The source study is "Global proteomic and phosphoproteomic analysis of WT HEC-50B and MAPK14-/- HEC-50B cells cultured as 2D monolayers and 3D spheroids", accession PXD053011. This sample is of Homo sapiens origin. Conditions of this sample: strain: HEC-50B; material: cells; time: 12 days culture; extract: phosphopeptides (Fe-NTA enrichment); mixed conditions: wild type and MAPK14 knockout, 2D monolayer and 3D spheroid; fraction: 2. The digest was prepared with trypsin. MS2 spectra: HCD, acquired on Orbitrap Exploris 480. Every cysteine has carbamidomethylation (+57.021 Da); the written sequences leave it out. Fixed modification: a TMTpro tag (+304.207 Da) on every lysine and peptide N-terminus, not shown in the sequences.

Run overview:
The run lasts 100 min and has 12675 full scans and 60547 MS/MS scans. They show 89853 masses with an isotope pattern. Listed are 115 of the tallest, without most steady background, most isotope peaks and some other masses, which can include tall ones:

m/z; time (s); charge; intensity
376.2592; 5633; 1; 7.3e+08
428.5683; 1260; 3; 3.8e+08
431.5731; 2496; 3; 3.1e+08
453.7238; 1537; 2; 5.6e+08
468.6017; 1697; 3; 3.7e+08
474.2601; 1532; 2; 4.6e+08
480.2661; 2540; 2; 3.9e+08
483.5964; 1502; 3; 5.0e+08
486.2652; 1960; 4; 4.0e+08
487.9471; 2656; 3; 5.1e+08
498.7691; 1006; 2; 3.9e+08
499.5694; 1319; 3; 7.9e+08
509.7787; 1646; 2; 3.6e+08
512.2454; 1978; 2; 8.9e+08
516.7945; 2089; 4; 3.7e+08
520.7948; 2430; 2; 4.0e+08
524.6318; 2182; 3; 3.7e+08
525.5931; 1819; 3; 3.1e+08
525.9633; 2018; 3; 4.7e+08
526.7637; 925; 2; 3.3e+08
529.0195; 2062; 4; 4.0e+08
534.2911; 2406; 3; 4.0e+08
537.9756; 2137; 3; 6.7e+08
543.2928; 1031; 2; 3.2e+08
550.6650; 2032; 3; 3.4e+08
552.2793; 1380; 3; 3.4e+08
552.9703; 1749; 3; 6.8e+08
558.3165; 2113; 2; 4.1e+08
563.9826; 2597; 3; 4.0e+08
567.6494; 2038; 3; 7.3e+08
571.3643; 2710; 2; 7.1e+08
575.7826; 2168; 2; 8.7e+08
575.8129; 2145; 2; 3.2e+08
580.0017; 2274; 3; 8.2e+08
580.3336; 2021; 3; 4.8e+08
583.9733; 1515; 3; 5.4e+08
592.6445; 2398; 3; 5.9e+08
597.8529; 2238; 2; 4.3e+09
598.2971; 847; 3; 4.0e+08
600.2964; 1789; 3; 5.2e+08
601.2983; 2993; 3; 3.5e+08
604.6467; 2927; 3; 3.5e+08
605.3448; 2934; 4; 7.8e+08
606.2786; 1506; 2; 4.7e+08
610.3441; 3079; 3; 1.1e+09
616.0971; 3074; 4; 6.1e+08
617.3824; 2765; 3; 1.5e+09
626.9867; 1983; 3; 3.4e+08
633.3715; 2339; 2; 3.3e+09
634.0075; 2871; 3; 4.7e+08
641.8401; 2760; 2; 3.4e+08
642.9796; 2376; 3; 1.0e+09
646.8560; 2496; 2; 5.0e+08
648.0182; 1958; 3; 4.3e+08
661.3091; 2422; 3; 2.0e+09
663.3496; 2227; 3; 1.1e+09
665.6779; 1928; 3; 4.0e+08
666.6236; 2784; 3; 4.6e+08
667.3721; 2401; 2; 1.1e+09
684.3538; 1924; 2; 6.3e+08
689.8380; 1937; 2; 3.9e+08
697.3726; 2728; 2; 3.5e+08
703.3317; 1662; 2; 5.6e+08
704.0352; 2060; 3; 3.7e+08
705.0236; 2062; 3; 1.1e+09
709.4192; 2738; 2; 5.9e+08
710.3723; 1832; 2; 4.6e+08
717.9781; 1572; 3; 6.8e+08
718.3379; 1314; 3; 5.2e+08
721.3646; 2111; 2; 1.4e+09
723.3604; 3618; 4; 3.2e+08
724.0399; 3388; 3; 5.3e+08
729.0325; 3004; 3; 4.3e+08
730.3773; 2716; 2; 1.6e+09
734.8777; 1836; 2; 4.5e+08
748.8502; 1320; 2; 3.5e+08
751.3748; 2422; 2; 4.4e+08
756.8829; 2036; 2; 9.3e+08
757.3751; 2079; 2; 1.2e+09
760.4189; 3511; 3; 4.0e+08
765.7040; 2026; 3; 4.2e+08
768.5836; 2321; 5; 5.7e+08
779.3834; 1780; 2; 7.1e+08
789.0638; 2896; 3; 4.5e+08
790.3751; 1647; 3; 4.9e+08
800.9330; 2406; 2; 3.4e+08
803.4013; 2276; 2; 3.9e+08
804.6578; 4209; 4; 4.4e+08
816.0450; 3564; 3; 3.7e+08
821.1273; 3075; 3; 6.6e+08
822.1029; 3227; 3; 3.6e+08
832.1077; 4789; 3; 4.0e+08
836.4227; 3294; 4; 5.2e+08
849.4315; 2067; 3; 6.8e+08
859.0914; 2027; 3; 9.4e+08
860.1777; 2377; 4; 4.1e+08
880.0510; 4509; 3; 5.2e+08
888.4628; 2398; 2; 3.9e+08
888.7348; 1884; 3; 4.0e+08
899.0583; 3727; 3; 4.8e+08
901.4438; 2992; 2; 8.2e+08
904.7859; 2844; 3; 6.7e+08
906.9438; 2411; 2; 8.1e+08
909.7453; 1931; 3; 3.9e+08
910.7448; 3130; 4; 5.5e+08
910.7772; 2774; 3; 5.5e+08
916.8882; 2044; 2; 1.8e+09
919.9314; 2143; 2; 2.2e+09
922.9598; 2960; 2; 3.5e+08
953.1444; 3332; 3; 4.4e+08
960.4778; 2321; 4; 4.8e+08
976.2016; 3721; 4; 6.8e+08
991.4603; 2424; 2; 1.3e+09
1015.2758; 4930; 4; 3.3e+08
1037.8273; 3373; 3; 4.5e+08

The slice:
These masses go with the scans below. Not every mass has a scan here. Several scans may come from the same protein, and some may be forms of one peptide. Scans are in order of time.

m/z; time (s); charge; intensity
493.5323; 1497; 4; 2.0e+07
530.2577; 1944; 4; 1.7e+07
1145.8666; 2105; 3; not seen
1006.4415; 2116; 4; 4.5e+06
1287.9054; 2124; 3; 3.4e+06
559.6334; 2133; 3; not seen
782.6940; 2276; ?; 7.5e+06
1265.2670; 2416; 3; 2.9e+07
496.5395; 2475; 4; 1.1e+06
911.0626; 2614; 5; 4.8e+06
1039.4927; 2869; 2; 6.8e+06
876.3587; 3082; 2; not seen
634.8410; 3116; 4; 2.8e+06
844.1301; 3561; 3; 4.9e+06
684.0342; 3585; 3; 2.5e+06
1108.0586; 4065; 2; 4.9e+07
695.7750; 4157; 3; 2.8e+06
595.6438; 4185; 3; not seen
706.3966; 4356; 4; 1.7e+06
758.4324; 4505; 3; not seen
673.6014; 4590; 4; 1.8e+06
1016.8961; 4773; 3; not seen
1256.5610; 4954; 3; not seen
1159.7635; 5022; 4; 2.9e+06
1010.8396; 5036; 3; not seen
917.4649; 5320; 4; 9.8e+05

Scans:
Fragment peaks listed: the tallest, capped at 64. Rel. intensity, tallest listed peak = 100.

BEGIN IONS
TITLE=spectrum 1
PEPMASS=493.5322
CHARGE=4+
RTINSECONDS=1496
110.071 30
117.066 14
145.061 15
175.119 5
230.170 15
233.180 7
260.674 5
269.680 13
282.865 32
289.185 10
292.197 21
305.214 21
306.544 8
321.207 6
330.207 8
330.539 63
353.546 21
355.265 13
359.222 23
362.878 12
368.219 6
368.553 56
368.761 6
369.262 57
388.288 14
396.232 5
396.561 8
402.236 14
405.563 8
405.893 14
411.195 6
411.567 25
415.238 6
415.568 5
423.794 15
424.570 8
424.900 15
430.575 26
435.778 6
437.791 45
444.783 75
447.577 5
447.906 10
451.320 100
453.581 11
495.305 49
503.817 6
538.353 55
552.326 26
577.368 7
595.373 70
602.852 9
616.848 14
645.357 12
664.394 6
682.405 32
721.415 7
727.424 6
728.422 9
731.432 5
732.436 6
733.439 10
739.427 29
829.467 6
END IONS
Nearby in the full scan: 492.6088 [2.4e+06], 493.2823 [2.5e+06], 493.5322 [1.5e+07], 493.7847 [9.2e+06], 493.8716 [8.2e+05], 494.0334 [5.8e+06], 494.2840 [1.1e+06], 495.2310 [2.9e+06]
Peptide call: KHDNEGSGSK, probability 0.99
Protein: X-ray repair cross-complementing protein 6 (XRCC6, P12956)
Identified fragments: imm H 110.07, int GS-CO 117.07, int GS 145.06, y2-H2O²⁺ 260.67, y2²⁺ 269.68, y3-H2O²⁺ 289.19, b2³⁺ 292.20, tag ion 305.21, b3³⁺ 330.54, b4³⁺ 368.55, b1²⁺ 369.26, b5³⁺ 411.57, b6³⁺ 430.58, b2²⁺ 437.79, y1 451.32, b3²⁺ 495.31, y2 538.35, b4²⁺ 552.33, y3-H2O 577.37, y3 595.37, b5²⁺ 616.85, b6²⁺ 645.36, y4-H2O 664.39, y4 682.41, y5-H2O 721.42, y5 739.43

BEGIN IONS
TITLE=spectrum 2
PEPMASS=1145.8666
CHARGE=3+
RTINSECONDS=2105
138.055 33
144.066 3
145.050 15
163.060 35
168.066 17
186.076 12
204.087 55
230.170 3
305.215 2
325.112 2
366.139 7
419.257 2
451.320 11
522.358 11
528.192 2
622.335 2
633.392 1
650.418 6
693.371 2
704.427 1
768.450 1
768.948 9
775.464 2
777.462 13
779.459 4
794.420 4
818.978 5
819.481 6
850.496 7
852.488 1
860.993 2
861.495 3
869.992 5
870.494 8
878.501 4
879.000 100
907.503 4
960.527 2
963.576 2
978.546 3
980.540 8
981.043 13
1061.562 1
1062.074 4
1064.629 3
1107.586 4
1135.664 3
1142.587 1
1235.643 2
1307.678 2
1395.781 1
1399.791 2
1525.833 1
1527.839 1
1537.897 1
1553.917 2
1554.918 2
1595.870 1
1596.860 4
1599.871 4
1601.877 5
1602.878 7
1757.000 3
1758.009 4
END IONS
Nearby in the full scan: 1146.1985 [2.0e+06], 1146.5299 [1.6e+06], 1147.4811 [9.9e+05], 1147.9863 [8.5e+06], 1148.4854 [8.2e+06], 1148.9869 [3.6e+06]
Peptide call: NATLAEQAK plus an N-glycan near 1882 Da; its composition is open, probability 0.90
Protein: Hypoxia up-regulated protein 1 (HYOU1, Q9Y4L1)
Identified fragments: HexNAc fragment oxonium 138.06, HexNAc fragment oxonium 144.07, HexNAc-2H2O oxonium 168.07, HexNAc-H2O oxonium 186.08, HexNAc oxonium 204.09, tag ion 305.22, HexHexNAc oxonium 366.14, b1 419.26, y1 451.32, y2 522.36, Hex2HexNAc oxonium 528.19, y3-NH3 633.39, y3 650.42, b4 704.43, b5 775.46, Y0²⁺ 777.46, y4 779.46, y5 850.50, Y1²⁺ 879.00, y6 963.58, Y2²⁺ 980.54, Y2²⁺ M+1 981.04, Y3²⁺ 1061.56, y7 1064.63, y8 1135.66, Y4²⁺ 1142.59, Y0 1553.92, Y0 M+1 1554.92, Y1 1757.00, Y1 M+1 1758.01

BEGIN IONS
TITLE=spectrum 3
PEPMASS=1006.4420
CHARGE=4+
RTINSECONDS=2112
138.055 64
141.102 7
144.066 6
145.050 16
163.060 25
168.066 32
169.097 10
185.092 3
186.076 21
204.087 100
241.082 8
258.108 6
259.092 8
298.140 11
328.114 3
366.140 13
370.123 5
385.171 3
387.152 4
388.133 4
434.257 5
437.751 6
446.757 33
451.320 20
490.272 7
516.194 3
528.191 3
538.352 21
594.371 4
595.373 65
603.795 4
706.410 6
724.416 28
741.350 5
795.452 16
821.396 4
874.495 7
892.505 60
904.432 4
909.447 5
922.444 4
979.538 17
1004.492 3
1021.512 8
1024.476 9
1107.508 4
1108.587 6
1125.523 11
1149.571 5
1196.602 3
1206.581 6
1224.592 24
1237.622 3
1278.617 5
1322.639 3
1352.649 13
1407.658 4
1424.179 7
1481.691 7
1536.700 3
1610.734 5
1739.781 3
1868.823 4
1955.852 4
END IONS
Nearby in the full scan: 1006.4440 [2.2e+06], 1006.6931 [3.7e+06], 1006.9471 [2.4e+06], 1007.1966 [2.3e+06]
Peptide call: EN[Glycan:HexNAc2Hex6]GTDTVQEEEESPAEGSK, probability 0.90
Protein: Hypoxia up-regulated protein 1 (HYOU1, Q9Y4L1)
Identified fragments: HexNAc fragment oxonium 138.06, int PA-CO 141.10, HexNAc fragment oxonium 144.07, HexNAc-2H2O oxonium 168.07, int PA 169.10, int SP 185.09, HexNAc-H2O oxonium 186.08, HexNAc oxonium 204.09, int EE-H2O 241.08, int QE 258.11, int EE 259.09, int PAE 298.14, HexHexNAc oxonium 366.14, int EEE-H2O 370.12, int ESPA 385.17, int QEE 387.15, int EEE 388.13, b1 434.26, y6-H2O²⁺ 437.75, y6²⁺ 446.76, y1 451.32, y7²⁺ 490.27, int QEEE 516.19, Hex2HexNAc oxonium 528.19, y2 538.35, y3 595.37, y4-H2O 706.41, y4 724.42, y5 795.45, b5 821.40, y6-H2O 874.50, y6 892.51, b6-H2O 904.43, b6 922.44, y7 979.54, b7-NH3 1004.49, b7 1021.51, y8 1108.59, Y4³⁺ 1125.52, b8 1149.57, y9 1237.62, b9 1278.62, Y0²⁺ 1322.64, b10 1407.66, Y1²⁺ 1424.18, b11 1536.70

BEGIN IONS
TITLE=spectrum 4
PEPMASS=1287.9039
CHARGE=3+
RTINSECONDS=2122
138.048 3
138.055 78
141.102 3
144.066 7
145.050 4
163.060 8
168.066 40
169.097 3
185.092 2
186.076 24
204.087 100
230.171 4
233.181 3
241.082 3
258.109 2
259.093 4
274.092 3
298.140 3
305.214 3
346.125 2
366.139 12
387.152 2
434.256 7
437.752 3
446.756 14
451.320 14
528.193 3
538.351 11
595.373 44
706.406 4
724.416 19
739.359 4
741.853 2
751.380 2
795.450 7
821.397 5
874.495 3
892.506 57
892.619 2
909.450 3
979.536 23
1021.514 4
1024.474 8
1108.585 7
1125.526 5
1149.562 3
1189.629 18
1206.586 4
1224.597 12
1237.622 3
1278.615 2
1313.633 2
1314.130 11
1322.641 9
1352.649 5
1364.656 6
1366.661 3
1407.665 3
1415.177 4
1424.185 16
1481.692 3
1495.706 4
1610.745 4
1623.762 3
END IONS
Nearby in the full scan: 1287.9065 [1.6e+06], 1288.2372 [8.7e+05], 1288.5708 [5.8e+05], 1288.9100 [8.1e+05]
Peptide call: EN[Glycan:HexNAc2Hex5]GTDTVQEEEESPAEGSK as its M+1 isotope, probability 0.90
Protein: Hypoxia up-regulated protein 1 (HYOU1, Q9Y4L1)
Identified fragments: HexNAc fragment oxonium 138.06, int PA-CO 141.10, HexNAc fragment oxonium 144.07, HexNAc-2H2O oxonium 168.07, int PA 169.10, int SP 185.09, HexNAc-H2O oxonium 186.08, HexNAc oxonium 204.09, int EE-H2O 241.08, int QE 258.11, int EE 259.09, int PAE 298.14, tag ion 305.21, int EES 346.13, HexHexNAc oxonium 366.14, int QEE 387.15, b1 434.26, y6-H2O²⁺ 437.75, y6²⁺ 446.76, y1 451.32, Hex2HexNAc oxonium 528.19, y2 538.35, y3 595.37, y4-H2O 706.41, y4 724.42, y11-H2O²⁺ 739.36, y5 795.45, b5 821.40, y6-H2O 874.50, y6 892.51, y7 979.54, b7 1021.51, y8 1108.59, Y4³⁺ 1125.53, b8 1149.56, y9 1237.62, b9 1278.62, Y0²⁺ 1322.64, y10 1366.66, b10 1407.67, Y1²⁺ 1424.19, y11 1495.71, y12 1623.76

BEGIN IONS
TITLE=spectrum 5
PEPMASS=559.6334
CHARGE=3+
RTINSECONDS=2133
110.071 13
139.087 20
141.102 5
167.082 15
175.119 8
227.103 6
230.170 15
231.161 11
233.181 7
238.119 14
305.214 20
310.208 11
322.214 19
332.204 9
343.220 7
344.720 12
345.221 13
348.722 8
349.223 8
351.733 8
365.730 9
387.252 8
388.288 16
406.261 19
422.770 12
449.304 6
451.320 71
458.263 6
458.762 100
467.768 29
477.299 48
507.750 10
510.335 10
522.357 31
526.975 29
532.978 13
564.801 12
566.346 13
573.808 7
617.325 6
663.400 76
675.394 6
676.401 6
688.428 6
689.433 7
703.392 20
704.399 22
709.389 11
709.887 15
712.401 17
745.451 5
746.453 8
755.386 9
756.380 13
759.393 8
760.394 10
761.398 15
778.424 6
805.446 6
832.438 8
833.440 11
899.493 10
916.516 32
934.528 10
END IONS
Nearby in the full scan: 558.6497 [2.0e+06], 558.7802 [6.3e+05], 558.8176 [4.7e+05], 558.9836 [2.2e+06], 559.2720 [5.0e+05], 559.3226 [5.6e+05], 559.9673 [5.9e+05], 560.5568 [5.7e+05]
Peptide call: RIS[Phospho]SADPDK, probability 0.95
Protein: Kinesin-like protein KIF20B (KIF20B, Q96Q89)
Identified fragments: b1²⁺ 231.16, tag ion 305.21, b3-H3PO4²⁺ 322.21, y3²⁺ 332.20, b4-H3PO4²⁺ 365.73, y1 451.32, b6-H3PO4²⁺ 458.76, b6²⁺ 507.75, precursor-H3PO4³⁺ 526.98, b8-H3PO4²⁺ 564.80, y2 566.35, y3 663.40, y4-NH3 761.40, y4 778.42, y5-NH3 832.44, b6-H3PO4 916.52

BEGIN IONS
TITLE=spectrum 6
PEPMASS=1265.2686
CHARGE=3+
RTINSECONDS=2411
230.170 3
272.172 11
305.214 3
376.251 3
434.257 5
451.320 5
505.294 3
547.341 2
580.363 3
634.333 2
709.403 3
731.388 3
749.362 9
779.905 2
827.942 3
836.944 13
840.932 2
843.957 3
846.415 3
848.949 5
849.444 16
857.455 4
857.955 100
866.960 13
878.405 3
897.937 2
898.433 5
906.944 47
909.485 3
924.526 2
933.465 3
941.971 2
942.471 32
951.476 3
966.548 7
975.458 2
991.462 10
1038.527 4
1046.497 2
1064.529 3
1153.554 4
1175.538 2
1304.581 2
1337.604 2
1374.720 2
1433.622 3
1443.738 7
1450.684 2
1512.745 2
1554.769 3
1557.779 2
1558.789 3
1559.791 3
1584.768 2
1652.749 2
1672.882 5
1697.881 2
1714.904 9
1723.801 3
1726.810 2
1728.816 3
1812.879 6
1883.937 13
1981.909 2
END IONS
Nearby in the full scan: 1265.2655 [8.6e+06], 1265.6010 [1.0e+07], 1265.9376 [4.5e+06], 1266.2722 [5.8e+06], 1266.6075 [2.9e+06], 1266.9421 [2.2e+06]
Peptide call: DQEIEM[Oxidation]REN[Deamidated]ELDSAHSEIELLRSQMANER, probability 0.25; else DQ[Deamidated]EIEM[Oxidation]RENELDSAHSEIELLRSQMANER, probability 0.10; else DQEIEM[Oxidation]RENELDSAHSEIELLRSQMANER as its M+1 isotope, probability 0.10
Protein: Testis-specific gene 10 protein (TSGA10, Q9BZW7), if the peptide is right
Identified fragments, assuming the first: tag ion 305.21, y15-H2O²⁺ 897.94, y15-NH3²⁺ 898.43, y15²⁺ 906.94, y16-H2O²⁺ 933.47, y16²⁺ 942.47, y8 991.46, y15 1812.88, y16 1883.94, b14 1981.91

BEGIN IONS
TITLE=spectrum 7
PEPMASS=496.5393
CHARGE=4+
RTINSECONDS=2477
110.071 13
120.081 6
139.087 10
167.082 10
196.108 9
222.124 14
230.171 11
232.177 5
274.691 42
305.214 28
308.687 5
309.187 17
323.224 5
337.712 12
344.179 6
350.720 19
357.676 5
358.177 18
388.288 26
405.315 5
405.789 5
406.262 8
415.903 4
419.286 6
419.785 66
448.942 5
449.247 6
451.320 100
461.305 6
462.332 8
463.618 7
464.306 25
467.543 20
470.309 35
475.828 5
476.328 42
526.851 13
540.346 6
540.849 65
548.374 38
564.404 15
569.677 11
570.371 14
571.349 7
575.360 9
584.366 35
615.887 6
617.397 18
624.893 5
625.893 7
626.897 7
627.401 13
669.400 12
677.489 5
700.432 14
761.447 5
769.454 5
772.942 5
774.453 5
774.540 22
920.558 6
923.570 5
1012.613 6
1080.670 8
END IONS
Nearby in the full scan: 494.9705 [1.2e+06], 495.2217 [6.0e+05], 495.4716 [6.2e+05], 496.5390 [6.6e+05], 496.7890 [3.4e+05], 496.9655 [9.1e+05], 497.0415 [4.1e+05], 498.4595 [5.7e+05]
Peptide call: TKLESTS[Phospho]PK, probability 0.75; else TKLES[Phospho]TSPK, probability 0.15
Protein: Protein ENL (MLLT1, Q03111)
Identified fragments, assuming the first: y2²⁺ 274.69, tag ion 305.21, b1 406.26, b2²⁺ 419.79, y1 451.32, b3²⁺ 476.33, b4²⁺ 540.85, y2 548.37, b5-H2O²⁺ 575.36, b5²⁺ 584.37, y3-H3PO4 617.40, b7-H3PO4²⁺ 669.40

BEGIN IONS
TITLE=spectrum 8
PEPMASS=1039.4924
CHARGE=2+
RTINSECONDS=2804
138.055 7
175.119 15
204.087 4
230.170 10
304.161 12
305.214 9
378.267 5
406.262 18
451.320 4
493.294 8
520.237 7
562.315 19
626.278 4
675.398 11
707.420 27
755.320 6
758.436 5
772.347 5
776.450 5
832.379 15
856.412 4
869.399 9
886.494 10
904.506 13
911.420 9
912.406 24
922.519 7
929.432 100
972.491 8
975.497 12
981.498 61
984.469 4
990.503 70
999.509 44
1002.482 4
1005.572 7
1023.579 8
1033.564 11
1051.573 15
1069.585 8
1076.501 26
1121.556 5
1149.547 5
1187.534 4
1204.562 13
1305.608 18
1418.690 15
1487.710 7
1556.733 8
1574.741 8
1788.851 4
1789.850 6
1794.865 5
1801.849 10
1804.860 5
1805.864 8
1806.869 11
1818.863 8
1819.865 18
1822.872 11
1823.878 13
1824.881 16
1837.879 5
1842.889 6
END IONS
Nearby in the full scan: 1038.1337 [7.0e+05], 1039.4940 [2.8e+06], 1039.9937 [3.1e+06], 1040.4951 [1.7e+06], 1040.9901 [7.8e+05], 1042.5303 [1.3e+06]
Peptide call: TSS[Phospho]LTQFPPSQSEER, probability 0.99
Protein: Ran-binding protein 3 (RANBP3, Q9H6Z4)
Identified fragments: y1 175.12, y2 304.16, tag ion 305.21, a1 378.27, b1 406.26, b2 493.29, y4 520.24, b3-H3PO4 562.32, int PPSQSE 626.28, b4-H3PO4 675.40, b5-H3PO4 776.45, y7 832.38, b5-H2O 856.41, b6-H3PO4 904.51, y8-H2O 911.42, y8-NH3 912.41, y8 929.43, b6-H2O 984.47, precursor-H3PO4²⁺ 990.50, b6 1002.48, b7-H3PO4 1051.57, y9 1076.50, a7 1121.56, b7 1149.55, y10-NH3 1187.53, y10 1204.56, y11 1305.61, y12 1418.69, y13-H3PO4 1487.71, y14-H3PO4 1574.74

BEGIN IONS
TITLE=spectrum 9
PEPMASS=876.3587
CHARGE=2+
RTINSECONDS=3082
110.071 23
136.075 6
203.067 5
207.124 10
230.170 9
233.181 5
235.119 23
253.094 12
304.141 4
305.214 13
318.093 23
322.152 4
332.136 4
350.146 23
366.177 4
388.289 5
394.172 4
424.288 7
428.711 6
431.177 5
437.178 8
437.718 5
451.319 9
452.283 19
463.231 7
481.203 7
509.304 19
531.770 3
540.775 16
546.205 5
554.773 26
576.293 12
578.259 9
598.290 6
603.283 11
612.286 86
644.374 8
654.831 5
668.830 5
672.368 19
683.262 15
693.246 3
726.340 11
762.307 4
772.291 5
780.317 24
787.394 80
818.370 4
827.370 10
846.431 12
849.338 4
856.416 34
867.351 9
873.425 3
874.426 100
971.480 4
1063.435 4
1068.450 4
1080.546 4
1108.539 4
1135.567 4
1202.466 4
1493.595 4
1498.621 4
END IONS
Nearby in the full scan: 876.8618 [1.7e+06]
Peptide call: FGYDSPHDLDS[Phospho]D, probability 0.99
Protein: Probable RNA polymerase II nuclear localization protein SLC7A6OS (SLC7A6OS, Q96CW6)
Identified fragments: imm H 110.07, imm Y 136.08, y2-H3PO4 203.07, int PH-CO 207.12, int PH 235.12, int HD 253.09, int SPH-H2O 304.14, tag ion 305.21, y3-H3PO4 318.09, int SPH 322.15, int PHD 350.15, int HDL 366.18, a1 424.29, y4-H3PO4 431.18, int DSPH 437.18, b1 452.28, int PHDL 463.23, int HDLD 481.20, b2 509.30, y5-H3PO4 546.21, b7²⁺ 554.77, int PHDLD 578.26, b8-H2O²⁺ 603.28, b8²⁺ 612.29, a3 644.37, b9²⁺ 668.83, b3 672.37, y6-H3PO4 683.26, b10²⁺ 726.34, y7-H3PO4 780.32, b4 787.39, precursor-H3PO4²⁺ 827.37, a5 846.43, b5-H2O 856.42, precursor-H2O²⁺ 867.35, b5 874.43, b6 971.48, a7 1080.55, b7 1108.54, y11-H3PO4 1202.47

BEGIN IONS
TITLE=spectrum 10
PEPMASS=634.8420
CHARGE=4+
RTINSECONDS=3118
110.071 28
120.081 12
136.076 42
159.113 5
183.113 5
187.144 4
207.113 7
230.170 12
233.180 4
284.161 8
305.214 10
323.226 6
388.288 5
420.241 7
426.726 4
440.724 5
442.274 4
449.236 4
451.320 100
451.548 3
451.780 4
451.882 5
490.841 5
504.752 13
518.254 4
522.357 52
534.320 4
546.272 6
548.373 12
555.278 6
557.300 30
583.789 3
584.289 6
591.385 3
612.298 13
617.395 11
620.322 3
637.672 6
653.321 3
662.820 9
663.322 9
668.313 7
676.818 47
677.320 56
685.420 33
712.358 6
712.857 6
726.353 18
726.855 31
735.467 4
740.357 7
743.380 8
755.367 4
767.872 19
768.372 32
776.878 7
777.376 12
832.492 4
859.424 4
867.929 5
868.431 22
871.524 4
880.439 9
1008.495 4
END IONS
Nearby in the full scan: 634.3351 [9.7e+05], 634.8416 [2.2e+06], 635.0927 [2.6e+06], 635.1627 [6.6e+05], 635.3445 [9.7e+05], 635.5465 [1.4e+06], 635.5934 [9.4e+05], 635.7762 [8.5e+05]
Peptide call: HDWHQTGGEVTISVYAK, probability 0.99
Protein: Cysteine and histidine-rich domain-containing protein 1 (CHORDC1, Q9UHD1)
Identified fragments: imm H 110.07, imm Y 136.08, tag ion 305.21, b4²⁺ 440.72, b1 442.27, y1 451.32, b9³⁺ 451.55, b9³⁺ M+1 451.88, b5²⁺ 504.75, b11³⁺ 518.25, y2 522.36, y7-H2O²⁺ 534.32, b6-H2O²⁺ 546.27, b6²⁺ 555.28, b2 557.30, b7²⁺ 583.79, b8²⁺ 612.30, b9²⁺ 676.82, b9²⁺ M+1 677.32, y3 685.42, b10²⁺ 726.35, b10²⁺ M+1 726.86, b3 743.38, b11-H2O²⁺ 767.87, b11-H2O²⁺ M+1 768.37, b11²⁺ 776.88, b11²⁺ M+1 777.38, b13-H2O²⁺ 867.93, y5 871.52, b4 880.44, b5 1008.50

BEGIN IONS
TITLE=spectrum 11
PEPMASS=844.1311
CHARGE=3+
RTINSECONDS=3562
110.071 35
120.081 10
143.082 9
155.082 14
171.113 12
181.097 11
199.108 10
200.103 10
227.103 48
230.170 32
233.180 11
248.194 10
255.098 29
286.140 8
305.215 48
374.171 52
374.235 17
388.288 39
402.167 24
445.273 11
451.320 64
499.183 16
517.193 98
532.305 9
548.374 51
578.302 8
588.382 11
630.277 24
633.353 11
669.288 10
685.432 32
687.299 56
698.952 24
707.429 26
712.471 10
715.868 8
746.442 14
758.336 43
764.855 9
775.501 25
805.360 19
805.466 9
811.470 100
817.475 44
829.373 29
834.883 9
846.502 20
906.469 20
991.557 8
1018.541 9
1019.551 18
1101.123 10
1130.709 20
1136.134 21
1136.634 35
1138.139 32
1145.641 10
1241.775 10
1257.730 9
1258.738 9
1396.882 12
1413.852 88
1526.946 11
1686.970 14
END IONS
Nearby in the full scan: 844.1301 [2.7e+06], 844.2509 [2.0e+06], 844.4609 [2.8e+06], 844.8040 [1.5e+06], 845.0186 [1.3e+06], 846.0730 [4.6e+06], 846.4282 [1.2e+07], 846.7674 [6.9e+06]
Peptide call: S[Phospho]ASTLCLPSVGAARPQVK, probability 0.85; else SAS[Phospho]TLCLPSVGAARPQVK, probability 0.10
Protein: Rhophilin-2 (RHPN2, Q8IUC4) (or a close relative)
Identified fragments, assuming the first: int GAA 200.10, tag ion 305.22, b2-H3PO4 445.27, y1 451.32, b3-H3PO4 532.31, b3 630.28, b4-H3PO4 633.35, y11²⁺ 707.43, b5-H3PO4 746.44, y4 775.50, precursor-H3PO4³⁺ 811.47, b6-H3PO4 906.47, b7-H3PO4 1019.55, y8 1130.71, y11 1413.85, y12 1526.95, y13 1686.97

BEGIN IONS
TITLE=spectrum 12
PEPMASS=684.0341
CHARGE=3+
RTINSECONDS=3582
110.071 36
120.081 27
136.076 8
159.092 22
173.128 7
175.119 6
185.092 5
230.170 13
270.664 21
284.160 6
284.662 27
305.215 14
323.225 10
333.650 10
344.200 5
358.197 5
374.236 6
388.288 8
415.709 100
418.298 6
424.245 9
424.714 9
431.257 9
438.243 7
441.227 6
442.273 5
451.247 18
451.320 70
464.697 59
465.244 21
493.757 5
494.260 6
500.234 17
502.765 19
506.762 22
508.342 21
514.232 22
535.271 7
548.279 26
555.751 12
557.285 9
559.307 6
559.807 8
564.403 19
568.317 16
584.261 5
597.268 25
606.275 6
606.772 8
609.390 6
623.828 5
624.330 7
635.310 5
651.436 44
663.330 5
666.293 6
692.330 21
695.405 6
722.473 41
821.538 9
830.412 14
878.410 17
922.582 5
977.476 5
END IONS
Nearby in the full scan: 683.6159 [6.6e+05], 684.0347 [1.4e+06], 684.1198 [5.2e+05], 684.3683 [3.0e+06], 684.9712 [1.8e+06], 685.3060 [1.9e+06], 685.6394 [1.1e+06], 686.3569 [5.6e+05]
Peptide call: S[Phospho]GHFDVTTVASIK, probability 0.99
Protein: Disks large homolog 5 (DLG5, Q8TDM6)
Identified fragments: imm H 110.07, imm F 120.08, b3-H3PO4²⁺ 284.66, tag ion 305.22, b3²⁺ 333.65, b4-H3PO4²⁺ 358.20, b5-H3PO4²⁺ 415.71, b2-H3PO4 431.26, y1 451.32, b5²⁺ 464.70, b6-H3PO4²⁺ 465.24, b6²⁺ 514.23, b7-H2O²⁺ 555.75, y2 564.40, b3-H3PO4 568.32, b8-H2O²⁺ 606.28, b8-H2O²⁺ M+1 606.77, y3 651.44, b3 666.29, y4 722.47, y5 821.54, b5-H3PO4 830.41, y6 922.58

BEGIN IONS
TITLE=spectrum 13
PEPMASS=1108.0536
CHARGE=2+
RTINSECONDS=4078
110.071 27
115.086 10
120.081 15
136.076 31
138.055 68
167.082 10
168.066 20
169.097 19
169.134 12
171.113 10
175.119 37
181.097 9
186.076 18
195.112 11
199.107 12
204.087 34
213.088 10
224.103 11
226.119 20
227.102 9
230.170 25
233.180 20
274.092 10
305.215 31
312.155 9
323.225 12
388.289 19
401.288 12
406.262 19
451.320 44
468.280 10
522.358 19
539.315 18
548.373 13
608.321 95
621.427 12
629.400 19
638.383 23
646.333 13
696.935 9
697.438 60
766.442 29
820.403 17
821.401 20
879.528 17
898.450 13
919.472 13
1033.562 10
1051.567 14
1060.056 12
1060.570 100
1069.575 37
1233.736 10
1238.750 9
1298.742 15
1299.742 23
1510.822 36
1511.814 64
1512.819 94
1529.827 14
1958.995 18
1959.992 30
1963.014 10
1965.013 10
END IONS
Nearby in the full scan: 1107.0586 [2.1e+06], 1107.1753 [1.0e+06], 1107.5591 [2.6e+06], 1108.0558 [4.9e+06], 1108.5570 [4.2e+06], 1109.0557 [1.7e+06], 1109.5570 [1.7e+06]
Peptide call: TSDPDVILCNS[Phospho]VELIR, probability 0.90
Protein: Probable RNA polymerase II nuclear localization protein SLC7A6OS (SLC7A6OS, Q96CW6)
Identified fragments: y1 175.12, tag ion 305.22, y3 401.29, b1 406.26, b3 608.32, y5 629.40, b5 820.40, b6 919.47

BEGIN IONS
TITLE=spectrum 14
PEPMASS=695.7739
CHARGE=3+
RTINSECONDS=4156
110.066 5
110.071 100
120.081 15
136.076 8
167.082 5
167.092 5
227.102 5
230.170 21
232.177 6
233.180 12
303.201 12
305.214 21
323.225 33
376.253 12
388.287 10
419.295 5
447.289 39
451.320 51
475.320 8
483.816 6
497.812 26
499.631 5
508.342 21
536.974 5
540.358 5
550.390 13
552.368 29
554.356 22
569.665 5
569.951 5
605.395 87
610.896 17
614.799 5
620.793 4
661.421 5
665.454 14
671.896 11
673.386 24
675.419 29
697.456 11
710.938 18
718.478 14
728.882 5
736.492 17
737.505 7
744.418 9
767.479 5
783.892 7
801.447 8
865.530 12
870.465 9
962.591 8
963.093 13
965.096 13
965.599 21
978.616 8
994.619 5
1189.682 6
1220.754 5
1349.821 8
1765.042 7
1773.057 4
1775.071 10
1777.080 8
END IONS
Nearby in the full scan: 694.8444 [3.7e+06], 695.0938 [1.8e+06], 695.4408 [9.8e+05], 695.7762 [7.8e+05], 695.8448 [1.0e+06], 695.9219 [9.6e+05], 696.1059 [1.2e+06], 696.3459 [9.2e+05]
Peptide call: KQELLEALTK, probability 0.99
Protein: X-ray repair cross-complementing protein 6 (XRCC6, P12956)
Identified fragments: tag ion 305.21, y1 451.32, b3²⁺ 497.81, y2 552.37, b4²⁺ 554.36, b5²⁺ 610.90, y3 665.45, b6²⁺ 675.42, b7²⁺ 710.94, y4-H2O 718.48, y4 736.49, b8²⁺ 767.48, y5 865.53, y6 978.62, b3 994.62, y8 1220.75, b6 1349.82

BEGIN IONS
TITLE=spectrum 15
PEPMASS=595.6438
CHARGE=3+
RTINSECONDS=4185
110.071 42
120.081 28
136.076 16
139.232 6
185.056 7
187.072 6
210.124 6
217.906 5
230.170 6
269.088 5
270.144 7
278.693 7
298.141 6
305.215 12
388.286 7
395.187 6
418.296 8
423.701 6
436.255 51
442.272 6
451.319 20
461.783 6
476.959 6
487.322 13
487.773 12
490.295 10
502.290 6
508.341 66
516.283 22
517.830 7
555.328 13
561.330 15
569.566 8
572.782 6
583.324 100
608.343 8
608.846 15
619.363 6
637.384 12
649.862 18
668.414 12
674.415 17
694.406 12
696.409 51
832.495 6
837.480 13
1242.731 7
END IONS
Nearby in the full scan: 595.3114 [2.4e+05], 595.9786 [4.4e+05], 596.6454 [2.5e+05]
Peptide call: MFILS[Phospho]DGEGK, probability 0.95
Protein: Replication protein A 14 kDa subunit (RPA3, P35244)
Identified fragments: imm F 120.08, int GE 187.07, tag ion 305.22, b1 436.26, y1 451.32, y2 508.34, a2 555.33, b2 583.32, y3 637.38, a3 668.41, y4 694.41, b3 696.41

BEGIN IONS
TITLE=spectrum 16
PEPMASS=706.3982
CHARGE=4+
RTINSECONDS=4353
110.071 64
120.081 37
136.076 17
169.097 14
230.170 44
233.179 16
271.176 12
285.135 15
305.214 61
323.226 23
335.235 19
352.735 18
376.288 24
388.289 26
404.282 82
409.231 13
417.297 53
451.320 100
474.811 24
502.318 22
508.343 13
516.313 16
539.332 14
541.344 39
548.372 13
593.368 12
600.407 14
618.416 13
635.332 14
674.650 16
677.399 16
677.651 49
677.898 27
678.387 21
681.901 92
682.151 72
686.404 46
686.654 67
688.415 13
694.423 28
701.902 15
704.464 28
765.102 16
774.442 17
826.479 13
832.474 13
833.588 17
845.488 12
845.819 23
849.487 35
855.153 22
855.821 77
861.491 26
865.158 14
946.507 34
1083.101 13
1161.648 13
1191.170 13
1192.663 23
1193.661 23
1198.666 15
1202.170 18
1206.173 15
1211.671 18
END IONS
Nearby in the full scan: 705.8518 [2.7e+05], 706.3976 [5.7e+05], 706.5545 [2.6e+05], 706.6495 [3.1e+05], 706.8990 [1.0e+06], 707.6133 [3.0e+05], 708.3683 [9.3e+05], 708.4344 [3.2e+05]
Peptide call: VHFEESS[Phospho]KLEDLLRK, probability 0.50; else VHFEES[Phospho]SKLEDLLRK, probability 0.45
Protein: X-ray repair cross-complementing protein 6 (XRCC6, P12956)
Identified fragments, assuming the first: imm H 110.07, imm F 120.08, b2²⁺ 271.18, tag ion 305.21, a1 376.29, b1 404.28, b4²⁺ 409.23, y4²⁺ 417.30, y1 451.32, y5²⁺ 474.81, y6²⁺ 539.33, b2 541.34, precursor-H3PO4⁴⁺ 681.90, precursor-H3PO4⁴⁺ M+1 682.15, b3 688.42, y4 833.59

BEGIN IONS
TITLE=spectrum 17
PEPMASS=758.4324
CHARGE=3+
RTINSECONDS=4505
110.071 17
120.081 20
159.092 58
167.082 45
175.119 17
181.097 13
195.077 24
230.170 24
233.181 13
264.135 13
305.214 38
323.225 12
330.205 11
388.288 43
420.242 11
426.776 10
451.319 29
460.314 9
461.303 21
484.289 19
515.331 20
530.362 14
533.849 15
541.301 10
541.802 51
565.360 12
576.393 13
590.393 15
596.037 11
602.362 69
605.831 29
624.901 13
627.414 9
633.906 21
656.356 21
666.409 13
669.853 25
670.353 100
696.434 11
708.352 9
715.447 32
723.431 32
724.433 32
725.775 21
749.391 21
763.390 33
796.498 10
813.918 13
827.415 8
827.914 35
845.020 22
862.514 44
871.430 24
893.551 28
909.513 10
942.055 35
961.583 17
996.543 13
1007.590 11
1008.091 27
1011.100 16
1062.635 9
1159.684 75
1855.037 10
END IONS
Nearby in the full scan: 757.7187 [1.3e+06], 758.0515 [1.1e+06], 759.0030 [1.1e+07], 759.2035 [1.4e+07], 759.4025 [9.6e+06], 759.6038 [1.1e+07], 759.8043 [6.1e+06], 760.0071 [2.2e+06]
Peptide call: KLS[Phospho]FLSWGTNK, probability 0.99
Protein: Rhophilin-2 (RHPN2, Q8IUC4) (or a close relative)
Identified fragments: imm F 120.08, imm W 159.09, tag ion 305.21, y1 451.32, b3-H3PO4²⁺ 460.31, b4-H3PO4²⁺ 533.85, y2 565.36, b5-H3PO4²⁺ 590.39, b6-H3PO4²⁺ 633.91, y3 666.41, y4 723.43, precursor-H3PO4³⁺ 725.78, y5 909.51, y6 996.54

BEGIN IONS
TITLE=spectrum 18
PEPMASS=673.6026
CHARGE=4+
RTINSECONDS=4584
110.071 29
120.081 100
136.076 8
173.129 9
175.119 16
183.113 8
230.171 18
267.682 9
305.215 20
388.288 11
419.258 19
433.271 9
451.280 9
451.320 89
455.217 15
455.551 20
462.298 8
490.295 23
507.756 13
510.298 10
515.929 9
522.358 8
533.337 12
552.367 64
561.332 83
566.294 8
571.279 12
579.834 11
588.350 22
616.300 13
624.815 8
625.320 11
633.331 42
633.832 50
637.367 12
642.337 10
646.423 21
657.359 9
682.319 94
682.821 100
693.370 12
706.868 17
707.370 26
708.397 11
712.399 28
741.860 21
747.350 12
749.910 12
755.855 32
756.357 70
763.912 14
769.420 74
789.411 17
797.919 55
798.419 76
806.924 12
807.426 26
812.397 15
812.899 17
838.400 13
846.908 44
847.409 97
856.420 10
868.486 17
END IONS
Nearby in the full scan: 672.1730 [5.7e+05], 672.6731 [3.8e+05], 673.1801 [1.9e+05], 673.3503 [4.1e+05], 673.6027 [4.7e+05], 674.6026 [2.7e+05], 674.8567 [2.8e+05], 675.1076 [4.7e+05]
Peptide call: RRTT[Phospho]DFSDFLSIVGCTK, probability 0.55; else RRT[Phospho]TDFSDFLSIVGCTK, probability 0.25; else RRTTDFS[Phospho]DFLSIVGCTK, probability 0.20
Protein: Cysteine and histidine-rich domain-containing protein 1 (CHORDC1, Q9UHD1)
Identified fragments, assuming the first: imm F 120.08, y2-H2O²⁺ 267.68, tag ion 305.22, y1 451.32, b8³⁺ 455.22, b8³⁺ M+1 455.55, b5²⁺ 507.76, y2 552.37, b8-H3PO4²⁺ 633.33, b8-H3PO4²⁺ M+1 633.83, b8²⁺ 682.32, b8²⁺ M+1 682.82, b9-H3PO4²⁺ 706.87, b9-H3PO4²⁺ M+1 707.37, y3 712.40, b9²⁺ 755.86, y4 769.42, b11-H3PO4²⁺ 806.92, b10²⁺ 812.40, b10²⁺ M+1 812.90, b11-H2O²⁺ 846.91, y5 868.49

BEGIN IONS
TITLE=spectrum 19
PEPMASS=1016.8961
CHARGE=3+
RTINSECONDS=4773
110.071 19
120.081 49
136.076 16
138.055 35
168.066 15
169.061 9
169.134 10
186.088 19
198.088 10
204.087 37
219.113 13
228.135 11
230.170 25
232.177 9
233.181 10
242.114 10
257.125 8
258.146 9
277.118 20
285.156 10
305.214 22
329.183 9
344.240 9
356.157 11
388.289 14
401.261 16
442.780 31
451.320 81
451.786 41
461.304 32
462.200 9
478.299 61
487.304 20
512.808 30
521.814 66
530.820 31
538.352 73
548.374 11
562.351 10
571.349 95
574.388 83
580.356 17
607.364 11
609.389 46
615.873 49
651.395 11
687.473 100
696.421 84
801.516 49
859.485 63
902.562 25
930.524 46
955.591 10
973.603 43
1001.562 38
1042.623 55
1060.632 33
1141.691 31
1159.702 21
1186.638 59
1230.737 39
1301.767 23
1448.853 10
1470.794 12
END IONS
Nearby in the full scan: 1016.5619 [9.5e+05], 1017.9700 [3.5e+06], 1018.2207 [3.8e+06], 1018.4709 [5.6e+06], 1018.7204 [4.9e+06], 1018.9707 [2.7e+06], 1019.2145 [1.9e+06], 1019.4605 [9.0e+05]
Peptide call: no peptide assigned

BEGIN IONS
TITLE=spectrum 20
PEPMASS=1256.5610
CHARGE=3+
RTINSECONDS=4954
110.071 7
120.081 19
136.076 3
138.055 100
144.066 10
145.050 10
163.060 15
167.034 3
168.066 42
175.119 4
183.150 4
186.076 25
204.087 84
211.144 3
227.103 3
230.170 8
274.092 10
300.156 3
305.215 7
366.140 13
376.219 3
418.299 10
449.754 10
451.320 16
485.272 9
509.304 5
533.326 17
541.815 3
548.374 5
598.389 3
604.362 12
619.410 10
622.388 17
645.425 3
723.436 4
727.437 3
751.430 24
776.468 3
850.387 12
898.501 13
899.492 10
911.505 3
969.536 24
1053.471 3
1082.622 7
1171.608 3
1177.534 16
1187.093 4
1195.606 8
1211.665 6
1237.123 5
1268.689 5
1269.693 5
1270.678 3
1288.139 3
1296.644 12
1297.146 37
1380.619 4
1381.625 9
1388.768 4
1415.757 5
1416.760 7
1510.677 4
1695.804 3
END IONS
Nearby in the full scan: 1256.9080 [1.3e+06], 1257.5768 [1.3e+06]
Peptide call: unidentified

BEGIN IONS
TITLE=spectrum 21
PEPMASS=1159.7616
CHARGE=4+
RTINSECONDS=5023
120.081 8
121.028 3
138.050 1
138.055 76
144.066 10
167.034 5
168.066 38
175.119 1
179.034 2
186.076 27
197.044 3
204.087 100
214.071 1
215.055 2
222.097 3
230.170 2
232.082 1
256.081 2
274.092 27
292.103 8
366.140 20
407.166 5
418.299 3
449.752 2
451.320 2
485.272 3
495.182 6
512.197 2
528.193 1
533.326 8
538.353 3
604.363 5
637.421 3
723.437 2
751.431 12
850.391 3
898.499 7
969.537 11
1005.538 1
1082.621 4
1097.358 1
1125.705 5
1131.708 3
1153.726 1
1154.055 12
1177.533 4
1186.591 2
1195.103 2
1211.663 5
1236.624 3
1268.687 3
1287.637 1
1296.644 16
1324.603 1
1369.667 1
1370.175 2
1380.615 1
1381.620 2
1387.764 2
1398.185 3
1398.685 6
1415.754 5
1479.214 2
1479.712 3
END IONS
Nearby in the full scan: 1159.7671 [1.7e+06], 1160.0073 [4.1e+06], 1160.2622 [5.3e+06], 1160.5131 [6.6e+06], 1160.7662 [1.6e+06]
Peptide call: LDAFFALEGFPTEPNSSSR, glycosylated (about 2247 Da of glycan, composition uncertain), probability 0.90
Protein: Extracellular superoxide dismutase [Cu-Zn] (SOD3, P08294)
Identified fragments: imm F 120.08, HexNAc fragment oxonium 138.06, HexNAc fragment oxonium 144.07, HexNAc-2H2O oxonium 168.07, y1 175.12, HexNAc-H2O oxonium 186.08, HexNAc oxonium 204.09, NeuAc-H2O oxonium 274.09, NeuAc oxonium 292.10, HexHexNAc oxonium 366.14, b1 418.30, HexHexNAcFuc oxonium 512.20, Hex2HexNAc oxonium 528.19, b2 533.33, b3 604.36, a4 723.44, b4 751.43, b5 898.50, b6 969.54, b7 1082.62, Y0²⁺ 1195.10, b8 1211.66, b9 1268.69, Y1²⁺ 1296.64, Y1+Fuc²⁺ 1369.67, Y1+Fuc²⁺ M+1 1370.18, a10 1387.76, Y2²⁺ 1398.19, Y2²⁺ M+1 1398.69, b10 1415.75, Y3²⁺ 1479.21, Y3²⁺ M+1 1479.71

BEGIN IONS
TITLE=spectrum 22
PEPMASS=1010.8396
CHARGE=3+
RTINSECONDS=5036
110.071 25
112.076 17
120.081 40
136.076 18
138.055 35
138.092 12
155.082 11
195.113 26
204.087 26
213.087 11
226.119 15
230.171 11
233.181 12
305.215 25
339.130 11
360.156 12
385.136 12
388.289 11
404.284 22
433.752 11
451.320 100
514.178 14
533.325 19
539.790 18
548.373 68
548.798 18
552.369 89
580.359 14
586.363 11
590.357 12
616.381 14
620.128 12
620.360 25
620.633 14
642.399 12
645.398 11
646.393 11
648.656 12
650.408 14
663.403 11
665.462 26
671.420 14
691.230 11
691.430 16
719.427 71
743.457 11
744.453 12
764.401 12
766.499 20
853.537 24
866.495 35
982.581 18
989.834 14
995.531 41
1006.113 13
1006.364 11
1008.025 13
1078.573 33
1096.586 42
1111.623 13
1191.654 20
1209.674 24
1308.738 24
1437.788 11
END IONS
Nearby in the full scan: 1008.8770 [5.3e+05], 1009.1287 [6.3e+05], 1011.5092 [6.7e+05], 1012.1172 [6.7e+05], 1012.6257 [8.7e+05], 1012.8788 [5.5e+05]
Peptide call: VESVFETLVEDS[Phospho]AEEESTLTK, probability 0.99
Protein: Hypoxia up-regulated protein 1 (HYOU1, Q9Y4L1)
Identified fragments: imm F 120.08, tag ion 305.22, b1 404.28, y1 451.32, b2 533.33, y2 552.37, b3 620.36, y3 665.46, a4 691.43, b4 719.43, y4 766.50, y5 853.54, b5 866.50, y6 982.58, b6 995.53, b7-H2O 1078.57, b7 1096.59, y7 1111.62, b8-H2O 1191.65, b8 1209.67, b9 1308.74, b10 1437.79

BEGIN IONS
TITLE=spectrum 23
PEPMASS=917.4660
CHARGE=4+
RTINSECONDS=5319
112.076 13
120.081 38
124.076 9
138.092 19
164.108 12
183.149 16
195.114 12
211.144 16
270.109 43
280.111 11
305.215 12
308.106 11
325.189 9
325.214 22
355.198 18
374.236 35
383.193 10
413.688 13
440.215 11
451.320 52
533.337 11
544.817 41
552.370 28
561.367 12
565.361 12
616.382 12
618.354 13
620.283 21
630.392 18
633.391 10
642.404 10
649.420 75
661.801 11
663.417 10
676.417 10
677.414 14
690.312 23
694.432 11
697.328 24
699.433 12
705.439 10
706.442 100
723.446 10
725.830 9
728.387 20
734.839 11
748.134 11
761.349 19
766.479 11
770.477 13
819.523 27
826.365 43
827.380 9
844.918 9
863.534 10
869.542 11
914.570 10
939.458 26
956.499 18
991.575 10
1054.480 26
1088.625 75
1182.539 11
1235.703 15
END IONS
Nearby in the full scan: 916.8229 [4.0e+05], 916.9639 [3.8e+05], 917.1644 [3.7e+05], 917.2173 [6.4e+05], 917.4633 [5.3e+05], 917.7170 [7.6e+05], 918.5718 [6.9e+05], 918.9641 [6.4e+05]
Peptide call: S[Phospho]PQELDQGTGAALCFFNPLFPGDLGPTK as its M+1 isotope, probability 0.85
Protein: Ras and Rab interactor 1 (RIN1, Q13671)
Identified fragments: imm F 120.08, int PL-CO 183.15, int PL 211.14, int PGD 270.11, int CF-CO 280.11, tag ion 305.22, int CF 308.11, int NPL 325.19, y3²⁺ 325.21, int PGDL 383.19, int PGDLG 440.22, y1 451.32, y8²⁺ 544.82, y2 552.37, y9²⁺ 618.35, y3 649.42, b3 697.33, y4 706.44, b4-H3PO4 728.39, y5 819.52, b4 826.37, b5 939.46, b6-H3PO4 956.50, y7 991.58, b6 1054.48, y8 1088.63, b7 1182.54, y9 1235.70

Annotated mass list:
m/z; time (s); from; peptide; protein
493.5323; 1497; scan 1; KHDNEGSGSK; XRCC6
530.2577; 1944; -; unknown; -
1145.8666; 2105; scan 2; NATLAEQAK carrying about 1882 Da of N-glycan of unsettled composition; HYOU1
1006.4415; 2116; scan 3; EN[Glycan:HexNAc2Hex6]GTDTVQEEEESPAEGSK; HYOU1
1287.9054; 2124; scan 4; EN[Glycan:HexNAc2Hex5]GTDTVQEEEESPAEGSK as its M+1 isotope; HYOU1
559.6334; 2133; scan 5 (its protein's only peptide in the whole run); RIS[Phospho]SADPDK; KIF20B (rests on one peptide)
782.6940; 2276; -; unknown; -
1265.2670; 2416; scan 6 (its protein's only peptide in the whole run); DQEIEM[Oxidation]REN[Deamidated]ELDSAHSEIELLRSQMANER (only a guess); TSGA10, if the peptide is right (rests on one peptide)
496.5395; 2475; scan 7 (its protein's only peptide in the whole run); TKLESTS[Phospho]PK (site uncertain); MLLT1 (rests on one peptide)
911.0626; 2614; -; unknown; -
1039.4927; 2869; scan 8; TSS[Phospho]LTQFPPSQSEER; RANBP3
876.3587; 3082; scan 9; FGYDSPHDLDS[Phospho]D; SLC7A6OS
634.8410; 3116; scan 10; HDWHQTGGEVTISVYAK; CHORDC1
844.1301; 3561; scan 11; S[Phospho]ASTLCLPSVGAARPQVK (site uncertain); RHPN2 (or a close relative)
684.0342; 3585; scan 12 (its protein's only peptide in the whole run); S[Phospho]GHFDVTTVASIK; DLG5 (rests on one peptide)
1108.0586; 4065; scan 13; TSDPDVILCNS[Phospho]VELIR; SLC7A6OS
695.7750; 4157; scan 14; KQELLEALTK; XRCC6
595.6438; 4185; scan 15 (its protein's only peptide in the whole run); MFILS[Phospho]DGEGK; RPA3 (rests on one peptide)
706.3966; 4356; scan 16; VHFEESS[Phospho]KLEDLLRK (site uncertain); XRCC6
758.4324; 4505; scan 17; KLS[Phospho]FLSWGTNK; RHPN2 (or a close relative)
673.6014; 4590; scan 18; RRTT[Phospho]DFSDFLSIVGCTK (site uncertain); CHORDC1
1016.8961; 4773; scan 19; unknown; -
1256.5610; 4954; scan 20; unknown; -
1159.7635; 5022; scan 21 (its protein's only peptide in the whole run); LDAFFALEGFPTEPNSSSR with an N-glycan of about 2247 Da, composition not settled; SOD3 (rests on one peptide)
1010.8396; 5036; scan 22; VESVFETLVEDS[Phospho]AEEESTLTK; HYOU1
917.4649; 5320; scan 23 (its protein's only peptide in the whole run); S[Phospho]PQELDQGTGAALCFFNPLFPGDLGPTK as its M+1 isotope; RIN1 (rests on one peptide)

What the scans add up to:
- Scans 1, 14 and 16: 3 peptides of X-ray repair cross-complementing protein 6 (XRCC6, P12956). These scans cover residues 231-245, 544-553 and 596-605 of its 609 residues.
- Scans 2, 3, 4 and 22: 3 peptides of Hypoxia up-regulated protein 1 (HYOU1, Q9Y4L1). These scans cover residues 556-576, 595-613 and 869-877 of its 999 residues.
- Scans 9 and 13: 2 peptides of Probable RNA polymerase II nuclear localization protein SLC7A6OS (SLC7A6OS, Q96CW6). These scans cover residues 158-173 and 298-309 of its 309 residues.
- Scans 10 and 18: 2 peptides of Cysteine and histidine-rich domain-containing protein 1 (CHORDC1, Q9UHD1). These scans cover residues 45-61 and 232-248 of its 332 residues.
- Scans 11 and 17: 2 peptides of Rhophilin-2 (RHPN2, Q8IUC4). These scans cover residues 637-647 and 652-669 of its 686 residues. Each could also come from a close relative.